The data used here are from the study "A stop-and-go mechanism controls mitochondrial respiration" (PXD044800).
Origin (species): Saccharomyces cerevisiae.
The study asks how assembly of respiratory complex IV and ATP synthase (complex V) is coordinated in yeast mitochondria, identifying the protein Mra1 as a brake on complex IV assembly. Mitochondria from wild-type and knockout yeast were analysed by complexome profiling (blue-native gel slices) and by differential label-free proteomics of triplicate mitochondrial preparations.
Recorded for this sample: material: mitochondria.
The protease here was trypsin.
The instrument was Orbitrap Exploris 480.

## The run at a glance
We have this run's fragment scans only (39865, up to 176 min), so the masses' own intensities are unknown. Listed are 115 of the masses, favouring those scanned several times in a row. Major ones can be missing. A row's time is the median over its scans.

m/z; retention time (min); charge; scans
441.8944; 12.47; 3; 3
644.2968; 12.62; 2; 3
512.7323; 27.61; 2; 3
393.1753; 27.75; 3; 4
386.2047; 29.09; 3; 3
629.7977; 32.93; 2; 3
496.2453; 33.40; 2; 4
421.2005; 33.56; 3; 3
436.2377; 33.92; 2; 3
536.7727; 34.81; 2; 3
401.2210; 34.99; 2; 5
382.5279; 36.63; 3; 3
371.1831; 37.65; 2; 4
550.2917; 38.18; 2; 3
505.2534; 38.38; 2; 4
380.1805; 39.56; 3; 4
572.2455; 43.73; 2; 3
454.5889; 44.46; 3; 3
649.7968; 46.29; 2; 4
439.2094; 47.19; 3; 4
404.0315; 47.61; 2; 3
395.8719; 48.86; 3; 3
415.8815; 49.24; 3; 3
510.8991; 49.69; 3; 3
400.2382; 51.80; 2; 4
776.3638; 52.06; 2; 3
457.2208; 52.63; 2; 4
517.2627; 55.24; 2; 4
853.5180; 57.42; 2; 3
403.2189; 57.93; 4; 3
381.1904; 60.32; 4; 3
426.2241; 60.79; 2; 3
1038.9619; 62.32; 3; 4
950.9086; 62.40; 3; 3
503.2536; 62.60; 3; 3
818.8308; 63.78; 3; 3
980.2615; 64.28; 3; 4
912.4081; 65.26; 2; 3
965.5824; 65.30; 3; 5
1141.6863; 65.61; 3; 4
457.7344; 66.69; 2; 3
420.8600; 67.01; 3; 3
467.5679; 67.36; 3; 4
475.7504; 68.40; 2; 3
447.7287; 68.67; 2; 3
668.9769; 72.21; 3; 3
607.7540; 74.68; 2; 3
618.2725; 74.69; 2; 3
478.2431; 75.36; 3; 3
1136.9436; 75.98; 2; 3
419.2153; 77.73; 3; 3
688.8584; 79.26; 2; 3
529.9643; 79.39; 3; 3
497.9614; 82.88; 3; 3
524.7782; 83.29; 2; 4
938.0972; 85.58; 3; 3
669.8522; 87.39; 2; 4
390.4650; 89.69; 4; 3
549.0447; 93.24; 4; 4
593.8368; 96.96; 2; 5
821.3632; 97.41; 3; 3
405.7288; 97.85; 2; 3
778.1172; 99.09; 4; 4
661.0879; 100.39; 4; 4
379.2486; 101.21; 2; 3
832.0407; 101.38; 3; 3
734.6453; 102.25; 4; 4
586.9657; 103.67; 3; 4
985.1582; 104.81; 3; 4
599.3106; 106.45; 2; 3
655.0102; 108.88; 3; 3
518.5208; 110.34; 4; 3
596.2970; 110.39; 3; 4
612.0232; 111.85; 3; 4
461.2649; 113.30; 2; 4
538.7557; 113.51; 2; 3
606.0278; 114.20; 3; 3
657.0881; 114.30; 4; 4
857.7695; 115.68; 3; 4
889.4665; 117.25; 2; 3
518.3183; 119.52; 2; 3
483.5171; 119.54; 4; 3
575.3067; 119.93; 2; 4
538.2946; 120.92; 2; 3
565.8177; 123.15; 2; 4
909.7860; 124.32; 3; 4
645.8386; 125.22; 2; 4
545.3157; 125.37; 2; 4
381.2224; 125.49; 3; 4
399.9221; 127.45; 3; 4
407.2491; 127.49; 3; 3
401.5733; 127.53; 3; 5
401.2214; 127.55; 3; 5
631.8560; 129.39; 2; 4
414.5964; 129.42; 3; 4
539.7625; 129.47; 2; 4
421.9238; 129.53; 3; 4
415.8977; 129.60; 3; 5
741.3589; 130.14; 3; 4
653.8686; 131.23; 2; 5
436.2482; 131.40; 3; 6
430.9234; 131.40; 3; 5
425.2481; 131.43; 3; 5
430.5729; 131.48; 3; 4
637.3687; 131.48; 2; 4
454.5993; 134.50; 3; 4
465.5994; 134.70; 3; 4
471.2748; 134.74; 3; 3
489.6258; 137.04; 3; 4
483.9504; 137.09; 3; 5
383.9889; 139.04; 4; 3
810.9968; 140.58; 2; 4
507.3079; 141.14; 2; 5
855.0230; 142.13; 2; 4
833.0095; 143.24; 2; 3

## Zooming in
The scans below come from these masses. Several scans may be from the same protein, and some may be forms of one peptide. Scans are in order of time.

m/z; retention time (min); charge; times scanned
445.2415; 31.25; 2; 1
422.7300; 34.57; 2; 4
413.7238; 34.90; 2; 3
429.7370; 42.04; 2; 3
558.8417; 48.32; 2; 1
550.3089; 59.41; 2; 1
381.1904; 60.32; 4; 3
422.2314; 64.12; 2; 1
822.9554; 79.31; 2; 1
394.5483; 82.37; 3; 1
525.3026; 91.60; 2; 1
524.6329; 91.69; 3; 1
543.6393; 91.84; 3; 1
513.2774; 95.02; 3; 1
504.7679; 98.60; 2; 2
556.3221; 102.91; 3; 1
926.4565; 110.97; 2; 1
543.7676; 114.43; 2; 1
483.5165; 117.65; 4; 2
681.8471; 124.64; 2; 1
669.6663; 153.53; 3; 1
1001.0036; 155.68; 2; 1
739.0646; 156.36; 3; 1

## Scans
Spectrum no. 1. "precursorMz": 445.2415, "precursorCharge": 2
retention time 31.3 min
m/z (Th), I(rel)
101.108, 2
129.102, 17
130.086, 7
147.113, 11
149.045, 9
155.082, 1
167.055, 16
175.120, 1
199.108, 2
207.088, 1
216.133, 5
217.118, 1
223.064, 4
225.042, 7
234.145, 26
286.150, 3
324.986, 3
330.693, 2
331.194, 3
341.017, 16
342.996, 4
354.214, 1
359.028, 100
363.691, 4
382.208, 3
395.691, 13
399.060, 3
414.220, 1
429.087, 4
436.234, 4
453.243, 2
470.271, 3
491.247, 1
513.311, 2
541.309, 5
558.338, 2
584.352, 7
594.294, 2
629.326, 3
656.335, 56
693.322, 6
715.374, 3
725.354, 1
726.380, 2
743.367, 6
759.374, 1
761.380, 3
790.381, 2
Fragment matches: 147.11 (y1) | 234.15 (y2) | 491.25 (y5) | 286.15 (b2) | 470.27 (b4) | 541.31 (b5) | 656.34 (b6) | 743.37 (b7) | 129.10 (y1-H2O) | 130.09 (y1-NH3) | 216.13 (y2-H2O) | 217.12 (y2-NH3) | 382.21 (b3-NH3) | 453.24 (b4-NH3) | 725.35 (b7-H2O) | 513.31 (a5) | 715.37 (a7) | 436.23 (precursor-H2O^2+) | 101.11 (imm K)
Sequence: (fo)-TRLAADSK 75% / T(fo)RLAADSK 10% / other 15%
Same sequence; the site is what is uncertain.

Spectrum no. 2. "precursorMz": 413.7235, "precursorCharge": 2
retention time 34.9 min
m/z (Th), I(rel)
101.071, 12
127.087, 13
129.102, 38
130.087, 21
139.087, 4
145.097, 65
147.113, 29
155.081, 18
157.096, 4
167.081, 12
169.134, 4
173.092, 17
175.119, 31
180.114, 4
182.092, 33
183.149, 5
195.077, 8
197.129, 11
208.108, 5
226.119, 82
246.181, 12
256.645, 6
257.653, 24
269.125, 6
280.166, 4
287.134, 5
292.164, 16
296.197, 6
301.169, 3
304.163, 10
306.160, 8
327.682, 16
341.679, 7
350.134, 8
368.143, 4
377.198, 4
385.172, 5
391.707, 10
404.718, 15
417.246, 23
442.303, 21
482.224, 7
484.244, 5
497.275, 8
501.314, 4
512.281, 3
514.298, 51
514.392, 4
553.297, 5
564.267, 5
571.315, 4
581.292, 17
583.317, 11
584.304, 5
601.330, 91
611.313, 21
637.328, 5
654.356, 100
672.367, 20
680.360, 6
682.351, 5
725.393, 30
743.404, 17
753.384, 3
Fragment matches: no assignments
Sequence: unassigned

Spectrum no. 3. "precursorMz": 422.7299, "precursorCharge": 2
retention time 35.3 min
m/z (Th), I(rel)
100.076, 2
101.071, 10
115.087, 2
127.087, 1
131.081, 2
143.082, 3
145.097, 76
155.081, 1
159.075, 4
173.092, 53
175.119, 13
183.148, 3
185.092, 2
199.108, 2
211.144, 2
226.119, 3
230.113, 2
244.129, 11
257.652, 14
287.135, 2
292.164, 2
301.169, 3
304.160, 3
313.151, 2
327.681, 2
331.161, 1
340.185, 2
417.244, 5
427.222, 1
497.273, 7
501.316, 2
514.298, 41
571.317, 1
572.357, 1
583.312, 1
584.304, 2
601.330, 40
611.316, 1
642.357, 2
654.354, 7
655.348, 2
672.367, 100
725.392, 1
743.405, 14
Fragment matches: 175.12 (y1) | 304.16 (y2) | 417.24 (y3) | 514.30 (y4) | 257.65 (y4^2+) | 601.33 (y5) | 301.17 (y5^2+) | 672.37 (y6) | 743.41 (y7) | 173.09 (b2) | 244.13 (b3) | 331.16 (b4) | 287.14 (y2-NH3) | 497.27 (y4-NH3) | 584.30 (y5-NH3) | 292.16 (y5-H2O^2+) | 654.35 (y6-H2O) | 327.68 (y6-H2O^2+) | 725.39 (y7-H2O) | 155.08 (b2-H2O) | 226.12 (b3-H2O) | 313.15 (b4-H2O) | 145.10 (a2) | 115.09 (internal-AA-CO) | 131.08 (internal-AS-CO) | 143.08 (internal-AA) | 159.08 (internal-AS) | 183.15 (internal-PI-CO) | 185.09 (internal-SP) | 211.14 (internal-PI) | 230.11 (internal-AAS) | 340.19 (internal-PIE)
Sequence: TAASPIER 99%

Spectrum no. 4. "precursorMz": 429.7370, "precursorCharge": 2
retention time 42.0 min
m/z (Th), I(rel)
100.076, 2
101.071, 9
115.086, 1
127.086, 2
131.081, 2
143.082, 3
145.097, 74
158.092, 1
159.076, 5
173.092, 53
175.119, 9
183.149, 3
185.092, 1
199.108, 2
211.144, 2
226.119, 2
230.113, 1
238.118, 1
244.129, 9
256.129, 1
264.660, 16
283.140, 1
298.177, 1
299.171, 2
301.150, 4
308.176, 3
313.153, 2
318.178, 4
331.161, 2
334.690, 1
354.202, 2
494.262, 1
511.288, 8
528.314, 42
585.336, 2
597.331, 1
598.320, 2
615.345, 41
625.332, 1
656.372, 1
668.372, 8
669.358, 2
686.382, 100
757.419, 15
Compared with scan 3, this peptide measures about 14.01 Da heavier. Shared peaks include scan 3's b2, b3, b4 and y1. Shifted by that mass, divided by the ion's charge: scan 3's y2 to 318.18, y4 to 528.31, y4^2+ to 264.66, y5 to 615.35, y5^2+ to 308.18.
Fragment matches: 175.12 (y1) | 318.18 (y2) | 528.31 (y4) | 264.66 (y4^2+) | 615.35 (y5) | 308.18 (y5^2+) | 686.38 (y6) | 757.42 (y7) | 173.09 (b2) | 244.13 (b3) | 331.16 (b4) | 158.09 (y1-NH3) | 301.15 (y2-NH3) | 511.29 (y4-NH3) | 597.33 (y5-H2O) | 598.32 (y5-NH3) | 299.17 (y5-H2O^2+) | 668.37 (y6-H2O) | 669.36 (y6-NH3) | 334.69 (y6-H2O^2+) | 226.12 (b3-H2O) | 313.15 (b4-H2O) | 145.10 (a2) | 115.09 (internal-AA-CO) | 131.08 (internal-AS-CO) | 143.08 (internal-AA) | 159.08 (internal-AS) | 183.15 (internal-PI-CO) | 185.09 (internal-SP) | 211.14 (internal-PI) | 230.11 (internal-AAS) | 238.12 (internal-ASP-H2O) | 256.13 (internal-ASP) | 298.18 (internal-SPI) | 354.20 (internal-PIE(me))
Sequence: TAASPIE(me)R 90%

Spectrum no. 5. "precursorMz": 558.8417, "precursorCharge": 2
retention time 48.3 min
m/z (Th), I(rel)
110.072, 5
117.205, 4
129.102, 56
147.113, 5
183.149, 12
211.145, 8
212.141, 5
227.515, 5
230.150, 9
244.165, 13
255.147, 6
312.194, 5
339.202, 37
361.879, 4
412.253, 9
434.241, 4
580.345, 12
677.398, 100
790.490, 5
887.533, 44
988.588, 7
Fragment matches: 147.11 (y1) | 244.17 (y2) | 412.25 (y4) | 580.35 (y6) | 677.40 (y7) | 339.20 (y7^2+) | 887.53 (y9) | 988.59 (y10) | 230.15 (b2) | 129.10 (y1-H2O) | 212.14 (b2-H2O) | 183.15 (internal-PL-CO) | 211.15 (internal-PL) | 312.19 (internal-TPL) | 434.24 (internal-PPAPA)
Sequence: KTPLPPAPAPK 99%

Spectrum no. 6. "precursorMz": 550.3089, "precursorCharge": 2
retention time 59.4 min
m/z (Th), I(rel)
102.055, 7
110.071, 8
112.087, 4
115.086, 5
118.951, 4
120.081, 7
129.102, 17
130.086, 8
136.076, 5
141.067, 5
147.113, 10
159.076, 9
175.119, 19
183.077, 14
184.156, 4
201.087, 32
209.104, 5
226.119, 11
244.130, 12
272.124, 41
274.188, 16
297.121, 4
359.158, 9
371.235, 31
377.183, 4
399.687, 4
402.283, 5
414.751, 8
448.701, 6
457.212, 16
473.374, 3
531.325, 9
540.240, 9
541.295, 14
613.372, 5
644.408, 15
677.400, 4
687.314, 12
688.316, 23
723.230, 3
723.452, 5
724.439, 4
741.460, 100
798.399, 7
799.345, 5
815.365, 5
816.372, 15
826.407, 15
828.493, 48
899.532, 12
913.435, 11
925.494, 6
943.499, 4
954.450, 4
Fragment matches: 147.11 (y1) | 402.28 (y3) | 531.33 (y4) | 644.41 (y5) | 741.46 (y6) | 371.24 (y6^2+) | 828.49 (y7) | 414.75 (y7^2+) | 899.53 (y8) | 201.09 (b2) | 272.12 (b3) | 359.16 (b4) | 129.10 (y1-H2O) | 130.09 (y1-NH3) | 723.45 (y6-H2O) | 724.44 (y6-NH3) | 183.08 (b2-H2O) | 102.06 (a1) | 244.13 (a3) | 141.07 (internal-AS-H2O) | 159.08 (internal-AS) | 112.09 (imm R-NH3)
Sequence: (fo)-TAASPIERVK 90%

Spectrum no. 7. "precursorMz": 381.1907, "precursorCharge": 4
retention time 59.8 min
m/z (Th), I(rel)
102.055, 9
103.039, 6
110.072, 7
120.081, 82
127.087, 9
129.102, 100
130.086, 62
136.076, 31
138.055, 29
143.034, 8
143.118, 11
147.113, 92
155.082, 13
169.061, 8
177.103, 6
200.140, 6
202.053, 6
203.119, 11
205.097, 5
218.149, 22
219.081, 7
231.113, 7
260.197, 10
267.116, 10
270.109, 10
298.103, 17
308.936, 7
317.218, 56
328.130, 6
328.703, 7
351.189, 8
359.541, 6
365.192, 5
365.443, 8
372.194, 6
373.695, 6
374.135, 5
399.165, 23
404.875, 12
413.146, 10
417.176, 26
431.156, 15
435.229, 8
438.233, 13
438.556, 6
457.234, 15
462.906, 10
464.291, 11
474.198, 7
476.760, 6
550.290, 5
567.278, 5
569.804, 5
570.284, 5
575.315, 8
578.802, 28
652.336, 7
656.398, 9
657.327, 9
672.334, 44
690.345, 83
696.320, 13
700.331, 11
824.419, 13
Fragment matches: 147.11 (y1) | 218.15 (y2) | 438.23 (y4) | 567.28 (y5) | 696.32 (y6) | 824.42 (y7) | 476.76 (y8^2+) | 550.29 (y9^2+) | 578.80 (y10^2+) | 652.34 (y11^2+) | 435.23 (y11^3+) | 219.08 (b2) | 129.10 (y1-H2O) | 130.09 (y1-NH3) | 200.14 (y2-H2O) | 569.80 (y10-H2O^2+) | 570.28 (y10-NH3^2+) | 155.08 (b2-CH4SO) | 365.19 (precursor-CH4SO^4+) | 102.06 (imm E) | 120.08 (imm F) | 136.08 (imm Y) | 365.44 (precursor-CH4SO^4+ M+1)
Sequence: AM(ox)FGFKKEEGYAK 99%

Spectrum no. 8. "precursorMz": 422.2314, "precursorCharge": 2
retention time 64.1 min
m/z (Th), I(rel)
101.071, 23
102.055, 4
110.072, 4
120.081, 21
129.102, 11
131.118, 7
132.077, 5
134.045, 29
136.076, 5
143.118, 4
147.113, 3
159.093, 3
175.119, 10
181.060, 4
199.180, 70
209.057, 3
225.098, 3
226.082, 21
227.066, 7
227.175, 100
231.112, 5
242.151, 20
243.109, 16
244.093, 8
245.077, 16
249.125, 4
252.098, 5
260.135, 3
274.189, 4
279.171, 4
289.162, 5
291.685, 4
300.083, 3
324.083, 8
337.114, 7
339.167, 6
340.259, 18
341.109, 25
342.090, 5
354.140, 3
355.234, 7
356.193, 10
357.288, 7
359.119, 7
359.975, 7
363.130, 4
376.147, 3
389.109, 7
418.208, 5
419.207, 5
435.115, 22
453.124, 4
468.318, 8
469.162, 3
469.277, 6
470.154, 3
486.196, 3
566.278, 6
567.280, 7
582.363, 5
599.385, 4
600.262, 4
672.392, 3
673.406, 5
Fragment matches: 134.05 (y1) | 376.15 (y3) | 227.18 (b2) | 340.26 (b3) | 468.32 (b4) | 582.36 (b5) | 244.09 (y2-H2O) | 245.08 (y2-NH3) | 359.12 (y3-NH3) | 486.20 (y4-H2O) | 600.26 (y5-NH3) | 199.18 (a2) | 242.15 (internal-IQ) | 243.11 (internal-QN) | 355.23 (internal-LIQ) | 356.19 (internal-IQN) | 469.28 (internal-LIQN) | 101.07 (imm Q)
Sequence: LLIQNQD 45% / ILIQNQD 45%
Mass alone cannot separate the I and L versions.

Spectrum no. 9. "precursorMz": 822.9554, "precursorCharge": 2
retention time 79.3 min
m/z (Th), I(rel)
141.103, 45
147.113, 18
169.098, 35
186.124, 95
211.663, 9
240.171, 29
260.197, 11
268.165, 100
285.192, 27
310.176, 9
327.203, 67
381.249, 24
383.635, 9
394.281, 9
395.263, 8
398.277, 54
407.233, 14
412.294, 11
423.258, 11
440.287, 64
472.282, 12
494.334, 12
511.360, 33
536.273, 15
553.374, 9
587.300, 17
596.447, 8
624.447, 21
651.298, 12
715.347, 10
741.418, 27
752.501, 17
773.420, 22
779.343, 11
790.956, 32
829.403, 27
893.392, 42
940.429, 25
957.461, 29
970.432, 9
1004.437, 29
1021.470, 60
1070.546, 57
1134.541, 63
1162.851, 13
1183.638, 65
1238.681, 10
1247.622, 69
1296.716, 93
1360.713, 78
Fragment matches: 147.11 (y1) | 260.20 (y2) | 407.23 (y3) | 536.27 (y4) | 651.30 (y5) | 893.39 (y7) | 1021.47 (y8) | 1134.54 (y9) | 1247.62 (y10) | 1360.71 (y11) | 773.42 (y12^2+) | 285.19 (b2) | 398.28 (b3) | 511.36 (b4) | 624.45 (b5) | 752.50 (b6) | 1238.68 (b10) | 587.30 (y5-CH4SO) | 829.40 (y7-CH4SO) | 957.46 (y8-CH4SO) | 1004.44 (y8-NH3) | 1070.55 (y9-CH4SO) | 1183.64 (y10-CH4SO) | 1296.72 (y11-CH4SO) | 741.42 (y12-CH4SO^2+) | 268.17 (b2-NH3) | 381.25 (b3-NH3) | 494.33 (b4-NH3) | 596.45 (a5) | 790.96 (precursor-CH4SO^2+) | 412.29 (internal-K(cam)LL)
Sequence: VK(cam)LLIQNQDEM(ox)LK 70% / other 30%

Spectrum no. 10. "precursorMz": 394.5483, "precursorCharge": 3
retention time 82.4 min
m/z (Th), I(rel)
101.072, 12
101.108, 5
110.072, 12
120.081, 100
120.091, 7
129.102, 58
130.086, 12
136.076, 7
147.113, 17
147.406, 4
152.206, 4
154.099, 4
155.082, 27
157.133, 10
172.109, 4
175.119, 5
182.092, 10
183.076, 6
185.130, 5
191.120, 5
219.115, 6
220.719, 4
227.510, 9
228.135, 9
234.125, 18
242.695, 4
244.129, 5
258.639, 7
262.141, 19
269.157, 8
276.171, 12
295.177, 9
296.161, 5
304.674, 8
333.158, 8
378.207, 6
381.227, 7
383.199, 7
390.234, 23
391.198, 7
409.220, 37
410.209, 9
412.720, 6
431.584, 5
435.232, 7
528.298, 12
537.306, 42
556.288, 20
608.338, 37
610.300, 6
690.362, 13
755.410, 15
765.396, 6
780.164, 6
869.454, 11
Fragment matches: 147.11 (y1) | 262.14 (y2) | 390.23 (y3) | 537.31 (y4) | 269.16 (y4^2+) | 608.34 (y5) | 304.67 (y5^2+) | 755.41 (y6) | 378.21 (y6^2+) | 869.45 (y7) | 435.23 (y7^2+) | 129.10 (y1-H2O) | 130.09 (y1-NH3) | 244.13 (y2-H2O) | 182.09 (b2-H2O) | 183.08 (b2-NH3) | 295.18 (b3-H2O) | 296.16 (b3-NH3) | 409.22 (b4-H2O) | 410.21 (b4-NH3) | 556.29 (b5-H2O) | 101.07 (a1) | 172.11 (a2) | 157.13 (internal-AL-CO) | 185.13 (internal-AL) | 191.12 (internal-FA-CO) | 219.12 (internal-FA) | 228.14 (internal-LN) | 276.17 (internal-FK) | 333.16 (internal-NFA) | 391.20 (internal-FKD) | 101.11 (imm K) | 120.08 (imm F)
Sequence: QALNFAFKDK 99%

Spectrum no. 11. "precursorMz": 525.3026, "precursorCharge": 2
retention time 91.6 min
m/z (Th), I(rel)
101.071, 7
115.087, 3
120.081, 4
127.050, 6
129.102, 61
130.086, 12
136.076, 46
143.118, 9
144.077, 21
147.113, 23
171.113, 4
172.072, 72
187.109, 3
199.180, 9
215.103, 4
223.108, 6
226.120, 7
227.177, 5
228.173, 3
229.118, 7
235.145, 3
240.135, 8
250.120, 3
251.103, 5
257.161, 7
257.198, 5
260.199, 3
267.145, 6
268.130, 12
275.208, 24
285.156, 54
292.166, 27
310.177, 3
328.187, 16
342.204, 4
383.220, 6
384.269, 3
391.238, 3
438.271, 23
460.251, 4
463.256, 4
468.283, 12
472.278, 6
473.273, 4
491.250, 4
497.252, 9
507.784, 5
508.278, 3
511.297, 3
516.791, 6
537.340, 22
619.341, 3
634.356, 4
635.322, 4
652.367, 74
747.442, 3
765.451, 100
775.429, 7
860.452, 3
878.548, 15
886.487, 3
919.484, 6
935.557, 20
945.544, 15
Fragment matches: 147.11 (y1) | 275.21 (y2) | 438.27 (y3) | 537.34 (y4) | 652.37 (y5) | 765.45 (y6) | 935.56 (y8) | 468.28 (y8^2+) | 172.07 (b2) | 285.16 (b3) | 129.10 (y1-H2O) | 130.09 (y1-NH3) | 257.20 (y2-H2O) | 634.36 (y5-H2O) | 747.44 (y6-H2O) | 267.15 (b3-H2O) | 268.13 (b3-NH3) | 144.08 (a2) | 257.16 (a3) | 516.79 (precursor-NH3^2+) | 143.12 (internal-GL-CO) | 171.11 (internal-GL) | 187.11 (internal-DV-CO) | 199.18 (internal-LL-CO) | 215.10 (internal-DV) | 227.18 (internal-LL) | 229.12 (internal-LD) | 292.17 (internal-YK) | 328.19 (internal-LDV) | 342.20 (internal-LLD) | 491.25 (internal-LDVY) | 136.08 (imm Y)
Sequence: NGLLDVYKK 50% / NGLIDVYKK 50%
Mass alone cannot separate the I and L versions.

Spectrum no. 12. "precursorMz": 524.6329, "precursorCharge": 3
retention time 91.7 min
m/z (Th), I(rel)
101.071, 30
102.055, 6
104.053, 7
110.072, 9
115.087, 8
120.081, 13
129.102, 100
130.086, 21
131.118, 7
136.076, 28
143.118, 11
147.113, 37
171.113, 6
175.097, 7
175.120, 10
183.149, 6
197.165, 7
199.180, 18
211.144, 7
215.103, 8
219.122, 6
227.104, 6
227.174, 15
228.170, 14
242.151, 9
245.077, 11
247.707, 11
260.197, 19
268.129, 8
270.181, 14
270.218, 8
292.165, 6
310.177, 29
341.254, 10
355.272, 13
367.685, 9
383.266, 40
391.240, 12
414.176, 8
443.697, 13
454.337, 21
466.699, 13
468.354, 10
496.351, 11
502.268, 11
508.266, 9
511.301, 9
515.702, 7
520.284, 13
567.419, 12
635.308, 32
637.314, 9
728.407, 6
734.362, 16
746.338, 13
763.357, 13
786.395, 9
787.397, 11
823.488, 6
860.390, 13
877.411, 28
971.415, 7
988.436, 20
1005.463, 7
Fragment matches: 147.11 (y1) | 260.20 (y2) | 391.24 (y3) | 520.28 (y4) | 635.31 (y5) | 763.36 (y6) | 877.41 (y7) | 1005.46 (y8) | 228.17 (b2) | 341.25 (b3) | 454.34 (b4) | 567.42 (b5) | 129.10 (y1-H2O) | 130.09 (y1-NH3) | 502.27 (y4-H2O) | 746.34 (y6-NH3) | 860.39 (y7-NH3) | 988.44 (y8-NH3) | 728.41 (y12-NH3^2+) | 211.14 (b2-NH3) | 355.27 (internal-KLL) | 468.35 (internal-KLLI) | 101.07 (imm Q) | 102.06 (imm E) | 104.05 (imm M)
Sequence: VKLLIQNQDEMLK 50% / VKILIQNQDEMIK 50%
Mass alone cannot separate the I and L versions.

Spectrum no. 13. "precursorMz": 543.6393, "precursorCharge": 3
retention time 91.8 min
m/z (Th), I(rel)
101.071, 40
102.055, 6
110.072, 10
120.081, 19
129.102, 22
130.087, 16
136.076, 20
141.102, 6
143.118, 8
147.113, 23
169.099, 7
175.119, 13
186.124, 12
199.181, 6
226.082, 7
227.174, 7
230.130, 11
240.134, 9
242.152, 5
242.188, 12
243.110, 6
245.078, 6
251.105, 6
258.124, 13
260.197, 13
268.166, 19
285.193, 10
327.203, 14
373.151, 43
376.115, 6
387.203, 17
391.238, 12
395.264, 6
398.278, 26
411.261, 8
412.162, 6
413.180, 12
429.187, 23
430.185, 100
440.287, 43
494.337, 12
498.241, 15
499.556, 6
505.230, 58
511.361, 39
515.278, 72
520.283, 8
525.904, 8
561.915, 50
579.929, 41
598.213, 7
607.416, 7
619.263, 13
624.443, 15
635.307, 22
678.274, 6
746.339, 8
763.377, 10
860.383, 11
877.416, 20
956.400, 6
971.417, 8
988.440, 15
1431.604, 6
Fragment matches: 147.11 (y1) | 260.20 (y2) | 391.24 (y3) | 520.28 (y4) | 635.31 (y5) | 877.42 (y7) | 285.19 (b2) | 398.28 (b3) | 511.36 (b4) | 624.44 (b5) | 129.10 (y1-H2O) | 130.09 (y1-NH3) | 242.19 (y2-H2O) | 746.34 (y6-NH3) | 860.38 (y7-NH3) | 988.44 (y8-NH3) | 268.17 (b2-NH3) | 494.34 (b4-NH3) | 607.42 (b5-NH3) | 376.12 (internal-DEM) | 101.07 (imm Q) | 102.06 (imm E)
Sequence: VK(cam)LLIQNQDEMLK 35% / (cam)-VKLLIQNQDEMLK 20% / (cam)-VKILIQNQDEMIK 20% / other 25%

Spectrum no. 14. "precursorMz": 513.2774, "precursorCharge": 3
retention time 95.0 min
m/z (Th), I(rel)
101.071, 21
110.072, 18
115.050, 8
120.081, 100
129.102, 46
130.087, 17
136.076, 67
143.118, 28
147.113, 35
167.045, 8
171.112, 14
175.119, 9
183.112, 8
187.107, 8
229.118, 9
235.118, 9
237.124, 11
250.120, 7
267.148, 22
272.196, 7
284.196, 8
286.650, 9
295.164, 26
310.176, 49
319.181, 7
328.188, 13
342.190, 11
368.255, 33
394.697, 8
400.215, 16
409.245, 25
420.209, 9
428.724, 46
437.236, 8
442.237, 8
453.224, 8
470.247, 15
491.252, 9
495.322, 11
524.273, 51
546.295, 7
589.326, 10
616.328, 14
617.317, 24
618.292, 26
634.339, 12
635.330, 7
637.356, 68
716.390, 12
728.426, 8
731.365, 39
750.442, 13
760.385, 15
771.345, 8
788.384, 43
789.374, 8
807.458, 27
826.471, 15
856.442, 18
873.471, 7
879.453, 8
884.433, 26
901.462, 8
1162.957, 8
Fragment matches: 147.11 (y1) | 310.18 (y2) | 409.25 (y3) | 524.27 (y4) | 637.36 (y5) | 319.18 (y5^2+) | 750.44 (y6) | 807.46 (y7) | 115.05 (b2) | 342.19 (b4) | 470.25 (b5) | 617.32 (b6) | 731.37 (b7) | 788.38 (b8) | 394.70 (b8^2+) | 901.46 (b9) | 129.10 (y1-H2O) | 130.09 (y1-NH3) | 453.22 (b5-NH3) | 771.35 (b8-NH3) | 884.43 (b9-NH3) | 442.24 (b9-H2O^2+) | 760.39 (a8) | 873.47 (a9) | 143.12 (internal-GL-CO) | 171.11 (internal-GL) | 229.12 (internal-ID) | 284.20 (internal-GLI) | 328.19 (internal-IDV) | 491.25 (internal-IDVY) | 101.07 (imm Q) | 120.08 (imm F) | 136.08 (imm Y)
Sequence: GGARQFNGLIDVYK 99%

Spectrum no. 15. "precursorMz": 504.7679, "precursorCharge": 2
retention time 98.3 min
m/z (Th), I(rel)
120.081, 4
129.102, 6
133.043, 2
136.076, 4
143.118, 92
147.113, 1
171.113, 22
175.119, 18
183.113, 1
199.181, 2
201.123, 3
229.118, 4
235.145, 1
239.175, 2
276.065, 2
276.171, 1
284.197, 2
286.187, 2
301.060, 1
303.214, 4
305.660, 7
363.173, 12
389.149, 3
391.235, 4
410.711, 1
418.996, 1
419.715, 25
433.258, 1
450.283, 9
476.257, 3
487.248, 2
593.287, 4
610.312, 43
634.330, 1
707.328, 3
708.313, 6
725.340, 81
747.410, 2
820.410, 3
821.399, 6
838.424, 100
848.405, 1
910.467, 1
Fragment matches: 175.12 (y1) | 303.21 (y2) | 450.28 (y3) | 610.31 (y4) | 305.66 (y4^2+) | 725.34 (y5) | 363.17 (y5^2+) | 838.42 (y6) | 419.72 (y6^2+) | 476.26 (y7^2+) | 171.11 (b2) | 284.20 (b3) | 286.19 (y2-NH3) | 433.26 (y3-NH3) | 593.29 (y4-NH3) | 707.33 (y5-H2O) | 708.31 (y5-NH3) | 820.41 (y6-H2O) | 821.40 (y6-NH3) | 410.71 (y6-H2O^2+) | 143.12 (a2) | 201.12 (internal-LD-CO) | 229.12 (internal-LD) | 276.07 (internal-DC(cam)) | 276.17 (internal-FK) | 389.15 (internal-LDC(cam)) | 120.08 (imm F) | 133.04 (imm C(cam))
Sequence: GILDC(cam)FKR 99%

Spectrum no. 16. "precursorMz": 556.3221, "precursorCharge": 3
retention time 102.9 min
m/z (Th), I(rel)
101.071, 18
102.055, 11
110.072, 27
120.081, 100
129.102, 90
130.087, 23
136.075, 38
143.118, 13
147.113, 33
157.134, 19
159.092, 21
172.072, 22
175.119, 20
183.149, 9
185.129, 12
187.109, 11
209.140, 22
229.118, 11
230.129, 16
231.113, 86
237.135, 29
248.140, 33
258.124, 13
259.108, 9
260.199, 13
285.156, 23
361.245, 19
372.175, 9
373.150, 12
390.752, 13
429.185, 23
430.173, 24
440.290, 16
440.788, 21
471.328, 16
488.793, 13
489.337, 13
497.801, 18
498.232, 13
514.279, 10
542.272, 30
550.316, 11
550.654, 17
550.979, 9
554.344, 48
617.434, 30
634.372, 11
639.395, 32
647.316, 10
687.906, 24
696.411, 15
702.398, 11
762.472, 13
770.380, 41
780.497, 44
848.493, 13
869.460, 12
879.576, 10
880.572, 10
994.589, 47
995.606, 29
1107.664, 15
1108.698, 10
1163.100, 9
Fragment matches: 147.11 (y1) | 260.20 (y2) | 361.25 (y3) | 489.34 (y4) | 617.43 (y5) | 780.50 (y6) | 390.75 (y6^2+) | 879.58 (y7) | 440.29 (y7^2+) | 994.59 (y8) | 497.80 (y8^2+) | 1107.66 (y9) | 554.34 (y9^2+) | 639.40 (y11^2+) | 696.41 (y12^2+) | 129.10 (y1-H2O) | 130.09 (y1-NH3) | 471.33 (y4-H2O) | 762.47 (y6-H2O) | 488.79 (y8-H2O^2+) | 687.91 (y12-NH3^2+) | 258.12 (b2-H2O) | 259.11 (b2-NH3) | 373.15 (b3-NH3) | 429.19 (b4-H2O) | 430.17 (b4-NH3) | 542.27 (b5-H2O) | 770.38 (b7-H2O) | 869.46 (b8-H2O) | 101.07 (a1) | 248.14 (a2) | 550.32 (precursor-H2O^3+) | 550.65 (precursor-NH3^3+) | 172.07 (internal-NG) | 229.12 (internal-LD) | 285.16 (internal-NGL) | 120.08 (imm F) | 136.08 (imm Y) | 880.57 (y7 M+1)
Sequence: QFNGLLDVYKKTLK 50% / QFNGLIDVYKKTLK 50%
Mass alone cannot separate the I and L versions.

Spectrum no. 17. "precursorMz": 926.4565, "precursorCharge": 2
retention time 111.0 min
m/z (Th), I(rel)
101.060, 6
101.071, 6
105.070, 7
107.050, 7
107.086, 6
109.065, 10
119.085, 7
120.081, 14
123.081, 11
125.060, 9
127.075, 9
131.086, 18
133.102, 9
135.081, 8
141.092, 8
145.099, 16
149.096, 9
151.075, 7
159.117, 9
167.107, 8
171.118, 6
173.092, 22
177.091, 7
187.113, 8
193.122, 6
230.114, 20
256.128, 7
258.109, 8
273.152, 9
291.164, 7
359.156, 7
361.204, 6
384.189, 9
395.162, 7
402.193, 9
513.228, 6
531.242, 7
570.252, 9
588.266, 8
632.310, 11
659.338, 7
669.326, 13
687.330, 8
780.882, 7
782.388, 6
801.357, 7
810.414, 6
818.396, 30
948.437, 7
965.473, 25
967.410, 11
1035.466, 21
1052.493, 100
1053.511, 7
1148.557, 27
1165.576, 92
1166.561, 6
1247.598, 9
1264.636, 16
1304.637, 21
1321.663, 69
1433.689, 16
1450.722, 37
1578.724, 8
Fragment matches: 632.31 (y6) | 818.40 (y7) | 965.47 (y8) | 1052.49 (y9) | 1165.58 (y10) | 1264.64 (y11) | 1321.66 (y12) | 1450.72 (y13) | 173.09 (b2) | 402.19 (b4) | 531.24 (b5) | 588.27 (b6) | 687.33 (b7) | 1433.69 (b13) | 801.36 (y7-NH3) | 948.44 (y8-NH3) | 1035.47 (y9-NH3) | 1148.56 (y10-NH3) | 1247.60 (y11-NH3) | 1304.64 (y12-NH3) | 780.88 (y14-H2O^2+) | 256.13 (b3-H2O) | 384.19 (b4-H2O) | 513.23 (b5-H2O) | 570.25 (b6-H2O) | 669.33 (b7-H2O) | 145.10 (a2) | 659.34 (a7) | 230.11 (internal-TQ) | 258.11 (internal-QE) | 359.16 (internal-TQE) | 101.07 (imm Q) | 120.08 (imm F)
Sequence: TATQEGVISFWRGNTAN 99%

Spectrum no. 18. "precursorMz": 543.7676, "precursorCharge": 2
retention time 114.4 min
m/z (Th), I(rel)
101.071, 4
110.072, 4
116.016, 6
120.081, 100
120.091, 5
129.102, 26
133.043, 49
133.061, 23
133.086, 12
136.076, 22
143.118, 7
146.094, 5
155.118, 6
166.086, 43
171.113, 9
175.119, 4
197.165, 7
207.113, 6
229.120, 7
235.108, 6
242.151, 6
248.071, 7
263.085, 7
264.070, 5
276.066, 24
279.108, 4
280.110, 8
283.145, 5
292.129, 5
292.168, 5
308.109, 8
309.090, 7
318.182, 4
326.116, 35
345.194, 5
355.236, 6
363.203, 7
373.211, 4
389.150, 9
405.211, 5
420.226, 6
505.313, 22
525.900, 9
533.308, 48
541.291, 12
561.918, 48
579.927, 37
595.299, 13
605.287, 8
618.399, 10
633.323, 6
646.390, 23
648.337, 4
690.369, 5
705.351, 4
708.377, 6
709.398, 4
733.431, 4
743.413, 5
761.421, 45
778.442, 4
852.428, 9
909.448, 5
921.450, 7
Fragment matches: 166.09 (y1) | 326.12 (y2) | 292.17 (b2) | 363.20 (b3) | 420.23 (b4) | 533.31 (b5) | 646.39 (b6) | 761.42 (b7) | 921.45 (b8) | 308.11 (y2-H2O) | 345.19 (b3-H2O) | 743.41 (b7-H2O) | 505.31 (a5) | 618.40 (a6) | 143.12 (internal-GI-CO) | 171.11 (internal-GI) | 207.11 (internal-YA-CO) | 229.12 (internal-LD) | 235.11 (internal-YA) | 242.15 (internal-AGI) | 248.07 (internal-DC(cam)-CO) | 276.07 (internal-DC(cam)) | 292.13 (internal-YAG) | 355.24 (internal-AGIL) | 389.15 (internal-LDC(cam)) | 405.21 (internal-YAGI) | 120.08 (imm F) | 133.04 (imm C(cam)) | 136.08 (imm Y)
Sequence: KYAGILDC(cam)F 99%

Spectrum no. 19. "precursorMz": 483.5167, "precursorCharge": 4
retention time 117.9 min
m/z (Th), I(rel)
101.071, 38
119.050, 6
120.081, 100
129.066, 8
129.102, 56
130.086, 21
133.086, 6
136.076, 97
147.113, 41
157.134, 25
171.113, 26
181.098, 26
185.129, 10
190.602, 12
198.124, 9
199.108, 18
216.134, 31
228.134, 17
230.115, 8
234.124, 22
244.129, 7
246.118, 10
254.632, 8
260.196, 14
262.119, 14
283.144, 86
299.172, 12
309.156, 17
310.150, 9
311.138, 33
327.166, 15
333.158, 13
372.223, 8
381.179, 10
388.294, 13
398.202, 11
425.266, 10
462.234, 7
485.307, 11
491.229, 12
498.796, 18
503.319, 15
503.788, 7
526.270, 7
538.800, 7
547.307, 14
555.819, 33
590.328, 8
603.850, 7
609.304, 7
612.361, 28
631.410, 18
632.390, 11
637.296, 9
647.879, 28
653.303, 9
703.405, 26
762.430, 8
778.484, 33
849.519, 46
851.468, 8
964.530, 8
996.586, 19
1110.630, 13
Fragment matches: 147.11 (y1) | 260.20 (y2) | 388.29 (y3) | 503.32 (y4) | 631.41 (y5) | 778.48 (y6) | 849.52 (y7) | 425.27 (y7^2+) | 996.59 (y8) | 498.80 (y8^2+) | 1110.63 (y9) | 555.82 (y9^2+) | 612.36 (y10^2+) | 647.88 (y11^2+) | 762.43 (y13^2+) | 311.14 (b2) | 637.30 (b5) | 129.10 (y1-H2O) | 130.09 (y1-NH3) | 485.31 (y4-H2O) | 547.31 (y9-NH3^2+) | 603.85 (y10-NH3^2+) | 491.23 (b4-H2O) | 283.14 (a2) | 609.30 (a5) | 157.13 (internal-AL-CO) | 171.11 (internal-PT-CO) | 181.10 (internal-PT-H2O) | 185.13 (internal-AL) | 199.11 (internal-PT) | 216.13 (internal-KD-CO) | 228.13 (internal-LN) | 230.12 (internal-TQ) | 234.12 (internal-NF-CO) | 244.13 (internal-KD) | 262.12 (internal-NF) | 299.17 (internal-ALN) | 309.16 (internal-PTQ-H2O) | 327.17 (internal-PTQ) | 333.16 (internal-NFA) | 372.22 (internal-KDK) | 398.20 (internal-PTQA) | 462.23 (internal-AFKD) | 101.07 (imm Q) | 120.08 (imm F) | 136.08 (imm Y)
Sequence: YFPTQALNFAFKDKIK 99%

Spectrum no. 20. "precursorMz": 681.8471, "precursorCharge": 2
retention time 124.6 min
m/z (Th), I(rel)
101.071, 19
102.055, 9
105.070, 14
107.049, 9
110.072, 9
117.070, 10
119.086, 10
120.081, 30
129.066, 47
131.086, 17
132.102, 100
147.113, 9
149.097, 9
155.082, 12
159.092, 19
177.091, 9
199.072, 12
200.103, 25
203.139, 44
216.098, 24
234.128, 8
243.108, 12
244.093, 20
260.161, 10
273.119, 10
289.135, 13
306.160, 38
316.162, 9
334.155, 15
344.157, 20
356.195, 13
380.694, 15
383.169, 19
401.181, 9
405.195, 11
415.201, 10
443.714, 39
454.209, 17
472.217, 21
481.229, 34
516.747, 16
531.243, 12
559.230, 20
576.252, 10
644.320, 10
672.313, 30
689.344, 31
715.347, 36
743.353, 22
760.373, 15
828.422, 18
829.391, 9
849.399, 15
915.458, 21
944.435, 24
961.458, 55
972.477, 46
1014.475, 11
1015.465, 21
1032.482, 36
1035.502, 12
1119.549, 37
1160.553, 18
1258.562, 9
Fragment matches: 132.10 (y1) | 203.14 (y2) | 260.16 (y3) | 334.16 (b2) | 405.20 (b3) | 576.25 (b5) | 689.34 (b6) | 760.37 (b7) | 961.46 (b10) | 1032.48 (b11) | 1160.55 (b13) | 559.23 (b5-NH3) | 672.31 (b6-NH3) | 743.35 (b7-NH3) | 829.39 (b8-H2O) | 944.44 (b10-NH3) | 1014.48 (b11-H2O) | 1015.47 (b11-NH3) | 306.16 (a2) | 101.07 (internal-AG-CO) | 129.07 (internal-AG) | 200.10 (internal-GAA) | 216.10 (internal-ASG) | 243.11 (internal-AGN) | 273.12 (internal-ASGG) | 356.20 (internal-AGNL) | 120.08 (imm F) | 159.09 (imm W)
Sequence: WFAGNLASGGAAGAL 90%

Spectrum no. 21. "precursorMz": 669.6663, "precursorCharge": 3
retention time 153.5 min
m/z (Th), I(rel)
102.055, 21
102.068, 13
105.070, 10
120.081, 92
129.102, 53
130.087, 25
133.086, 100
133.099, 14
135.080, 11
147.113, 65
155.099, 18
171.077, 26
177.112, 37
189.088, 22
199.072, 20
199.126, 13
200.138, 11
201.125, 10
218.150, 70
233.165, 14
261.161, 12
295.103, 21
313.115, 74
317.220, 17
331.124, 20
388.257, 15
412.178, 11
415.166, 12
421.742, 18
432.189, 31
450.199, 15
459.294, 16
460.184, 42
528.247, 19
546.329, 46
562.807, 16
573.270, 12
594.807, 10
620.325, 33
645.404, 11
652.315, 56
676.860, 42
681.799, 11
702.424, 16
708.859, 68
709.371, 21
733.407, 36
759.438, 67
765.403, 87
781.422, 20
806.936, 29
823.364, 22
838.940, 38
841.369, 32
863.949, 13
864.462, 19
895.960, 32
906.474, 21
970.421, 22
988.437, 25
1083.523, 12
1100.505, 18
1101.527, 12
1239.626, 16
Fragment matches: 147.11 (y1) | 218.15 (y2) | 317.22 (y3) | 388.26 (y4) | 459.29 (y5) | 546.33 (y6) | 645.40 (y7) | 702.42 (y8) | 759.44 (y9) | 906.47 (y10) | 652.32 (y13^2+) | 708.86 (y14^2+) | 765.40 (y15^2+) | 838.94 (y16^2+) | 895.96 (y17^2+) | 331.12 (b3) | 841.37 (b7) | 988.44 (b8) | 1101.53 (b9) | 129.10 (y1-H2O) | 130.09 (y1-NH3) | 200.14 (y2-H2O) | 201.13 (y2-NH3) | 620.33 (y13-CH4SO^2+) | 676.86 (y14-CH4SO^2+) | 733.41 (y15-CH4SO^2+) | 806.94 (y16-CH4SO^2+) | 199.07 (b2-H2O) | 313.12 (b3-H2O) | 460.18 (b4-H2O) | 573.27 (b5-H2O) | 823.36 (b7-H2O) | 970.42 (b8-H2O) | 1083.52 (b9-H2O) | 102.06 (a1) | 189.09 (a2) | 233.17 (internal-FL-CO) | 261.16 (internal-FL) | 120.08 (imm F)
Sequence: ESNFLIDFLM(ox)GGVSAAVAK plus a sodium ion in place of a proton (+21.982 Da), site not determined 90%

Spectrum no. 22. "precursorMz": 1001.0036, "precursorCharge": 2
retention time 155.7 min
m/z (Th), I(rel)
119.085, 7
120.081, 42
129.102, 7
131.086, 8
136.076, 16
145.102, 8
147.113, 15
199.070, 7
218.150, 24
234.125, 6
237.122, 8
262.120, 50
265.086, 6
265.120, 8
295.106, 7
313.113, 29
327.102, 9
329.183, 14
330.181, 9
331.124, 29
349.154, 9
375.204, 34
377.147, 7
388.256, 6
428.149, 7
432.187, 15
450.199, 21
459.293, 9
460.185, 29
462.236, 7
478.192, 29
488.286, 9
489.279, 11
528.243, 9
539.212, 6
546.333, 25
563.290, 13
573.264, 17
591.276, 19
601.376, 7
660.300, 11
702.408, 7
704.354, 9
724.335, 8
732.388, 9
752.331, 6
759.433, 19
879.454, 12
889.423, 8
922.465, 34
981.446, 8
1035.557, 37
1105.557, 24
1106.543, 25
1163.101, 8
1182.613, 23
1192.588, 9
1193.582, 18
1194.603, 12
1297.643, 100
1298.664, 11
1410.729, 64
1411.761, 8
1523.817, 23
Relative to scan 21, the neutral mass is about 5.98 Da lighter. The peaks in common include scan 21's b3, y1, y2, y4, y5, y6, y8 and y9.
Fragment matches: 147.11 (y1) | 218.15 (y2) | 388.26 (y4) | 459.29 (y5) | 546.33 (y6) | 702.41 (y8) | 759.43 (y9) | 922.47 (y10) | 1035.56 (y11) | 1182.61 (y12) | 1297.64 (y13) | 1410.73 (y14) | 1523.82 (y15) | 331.12 (b3) | 478.19 (b4) | 591.28 (b5) | 704.35 (b6) | 129.10 (y1-H2O) | 199.07 (b2-H2O) | 313.11 (b3-H2O) | 460.19 (b4-H2O) | 573.26 (b5-H2O) | 450.20 (a4) | 234.13 (internal-NF-CO) | 262.12 (internal-NF) | 329.18 (internal-VSAA) | 375.20 (internal-NFL) | 377.15 (internal-M(diox)GGV) | 462.24 (internal-SNFL) | 488.29 (internal-NFLI) | 539.21 (internal-DFLM(diox)) | 120.08 (imm F)
Sequence: ESNFLIDFLM(diox)GGVSAAVAK 90%

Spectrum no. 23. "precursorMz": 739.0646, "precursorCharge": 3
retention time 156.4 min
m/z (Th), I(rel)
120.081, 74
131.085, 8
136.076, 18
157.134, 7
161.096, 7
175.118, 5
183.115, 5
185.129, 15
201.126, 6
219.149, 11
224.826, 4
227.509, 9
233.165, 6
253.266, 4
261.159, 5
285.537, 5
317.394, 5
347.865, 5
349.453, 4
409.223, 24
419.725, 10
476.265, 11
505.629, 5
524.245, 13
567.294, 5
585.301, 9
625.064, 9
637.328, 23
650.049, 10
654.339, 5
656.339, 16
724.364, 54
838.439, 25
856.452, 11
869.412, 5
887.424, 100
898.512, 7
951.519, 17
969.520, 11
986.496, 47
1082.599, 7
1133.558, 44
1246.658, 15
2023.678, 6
Fragment matches: 175.12 (y1) | 409.22 (y3) | 524.25 (y4) | 637.33 (y5) | 724.36 (y6) | 887.42 (y7) | 986.50 (y8) | 1133.56 (y9) | 567.29 (y9^2+) | 1246.66 (y10) | 185.13 (b2) | 585.30 (b8) | 656.34 (b9) | 856.45 (b11) | 969.52 (b12) | 1082.60 (b13) | 869.41 (y7-H2O) | 838.44 (b11-H2O) | 951.52 (b12-H2O) | 157.13 (a2) | 233.17 (internal-LF-CO) | 261.16 (internal-LF) | 120.08 (imm F) | 136.08 (imm Y)
Sequence: LASGGAAGALSLLFVYSLDYAR 99%

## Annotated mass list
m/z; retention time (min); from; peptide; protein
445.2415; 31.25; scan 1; (fo)-TRLAADSK (site uncertain); PET9
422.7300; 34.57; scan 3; TAASPIER; PET9 (or a close relative)
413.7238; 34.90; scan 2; unknown; -
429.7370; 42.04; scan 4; TAASPIE(me)R; PET9 (or a close relative)
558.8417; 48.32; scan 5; KTPLPPAPAPK; PET9
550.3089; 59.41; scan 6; (fo)-TAASPIERVK; PET9 (or a close relative)
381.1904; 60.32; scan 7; AM(ox)FGFKKEEGYAK; PET9
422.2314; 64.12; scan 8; LLIQNQD (I or L uncertain); PET9 (or a close relative)
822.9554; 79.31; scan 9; VK(cam)LLIQNQDEM(ox)LK (uncertain); PET9 (or a close relative), if the peptide is right
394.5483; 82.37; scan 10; QALNFAFKDK; PET9 (or a close relative)
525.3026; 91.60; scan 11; NGLLDVYKK (I or L uncertain); PET9 (or a close relative)
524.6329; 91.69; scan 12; VKLLIQNQDEMLK (I or L uncertain); PET9 (or a close relative)
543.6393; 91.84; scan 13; VK(cam)LLIQNQDEMLK (only a guess); PET9 (or a close relative), if the peptide is right
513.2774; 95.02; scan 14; GGARQFNGLIDVYK; PET9
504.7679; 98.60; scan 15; GILDC(cam)FKR; PET9 (or a close relative)
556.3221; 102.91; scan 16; QFNGLLDVYKKTLK (I or L uncertain); PET9 (or a close relative)
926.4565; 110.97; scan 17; TATQEGVISFWRGNTAN; PET9
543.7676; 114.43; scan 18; KYAGILDC(cam)F; PET9
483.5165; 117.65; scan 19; YFPTQALNFAFKDKIK; PET9 (or a close relative)
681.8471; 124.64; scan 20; WFAGNLASGGAAGAL; PET9 (or a close relative)
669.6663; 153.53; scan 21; ESNFLIDFLM(ox)GGVSAAVAK plus a sodium ion in place of a proton (+21.982 Da), site not determined; PET9
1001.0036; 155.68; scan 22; ESNFLIDFLM(diox)GGVSAAVAK; PET9
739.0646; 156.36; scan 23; LASGGAAGALSLLFVYSLDYAR; PET9

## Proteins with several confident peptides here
- Scans 1, 3, 4, 5, 6, 7, 8, 10, 11, 12, 14, 15, 16, 17, 18, 19, 20, 21, 22 and 23: 18 peptides of ADP,ATP carrier protein 2 (PET9, P18239). These scans cover residues 8-18, 20-59, 66-93, 97-160 and 165-182 of its 318 residues. 10 of the peptides could also come from a close relative. Scans 9 and 13 may belong here too.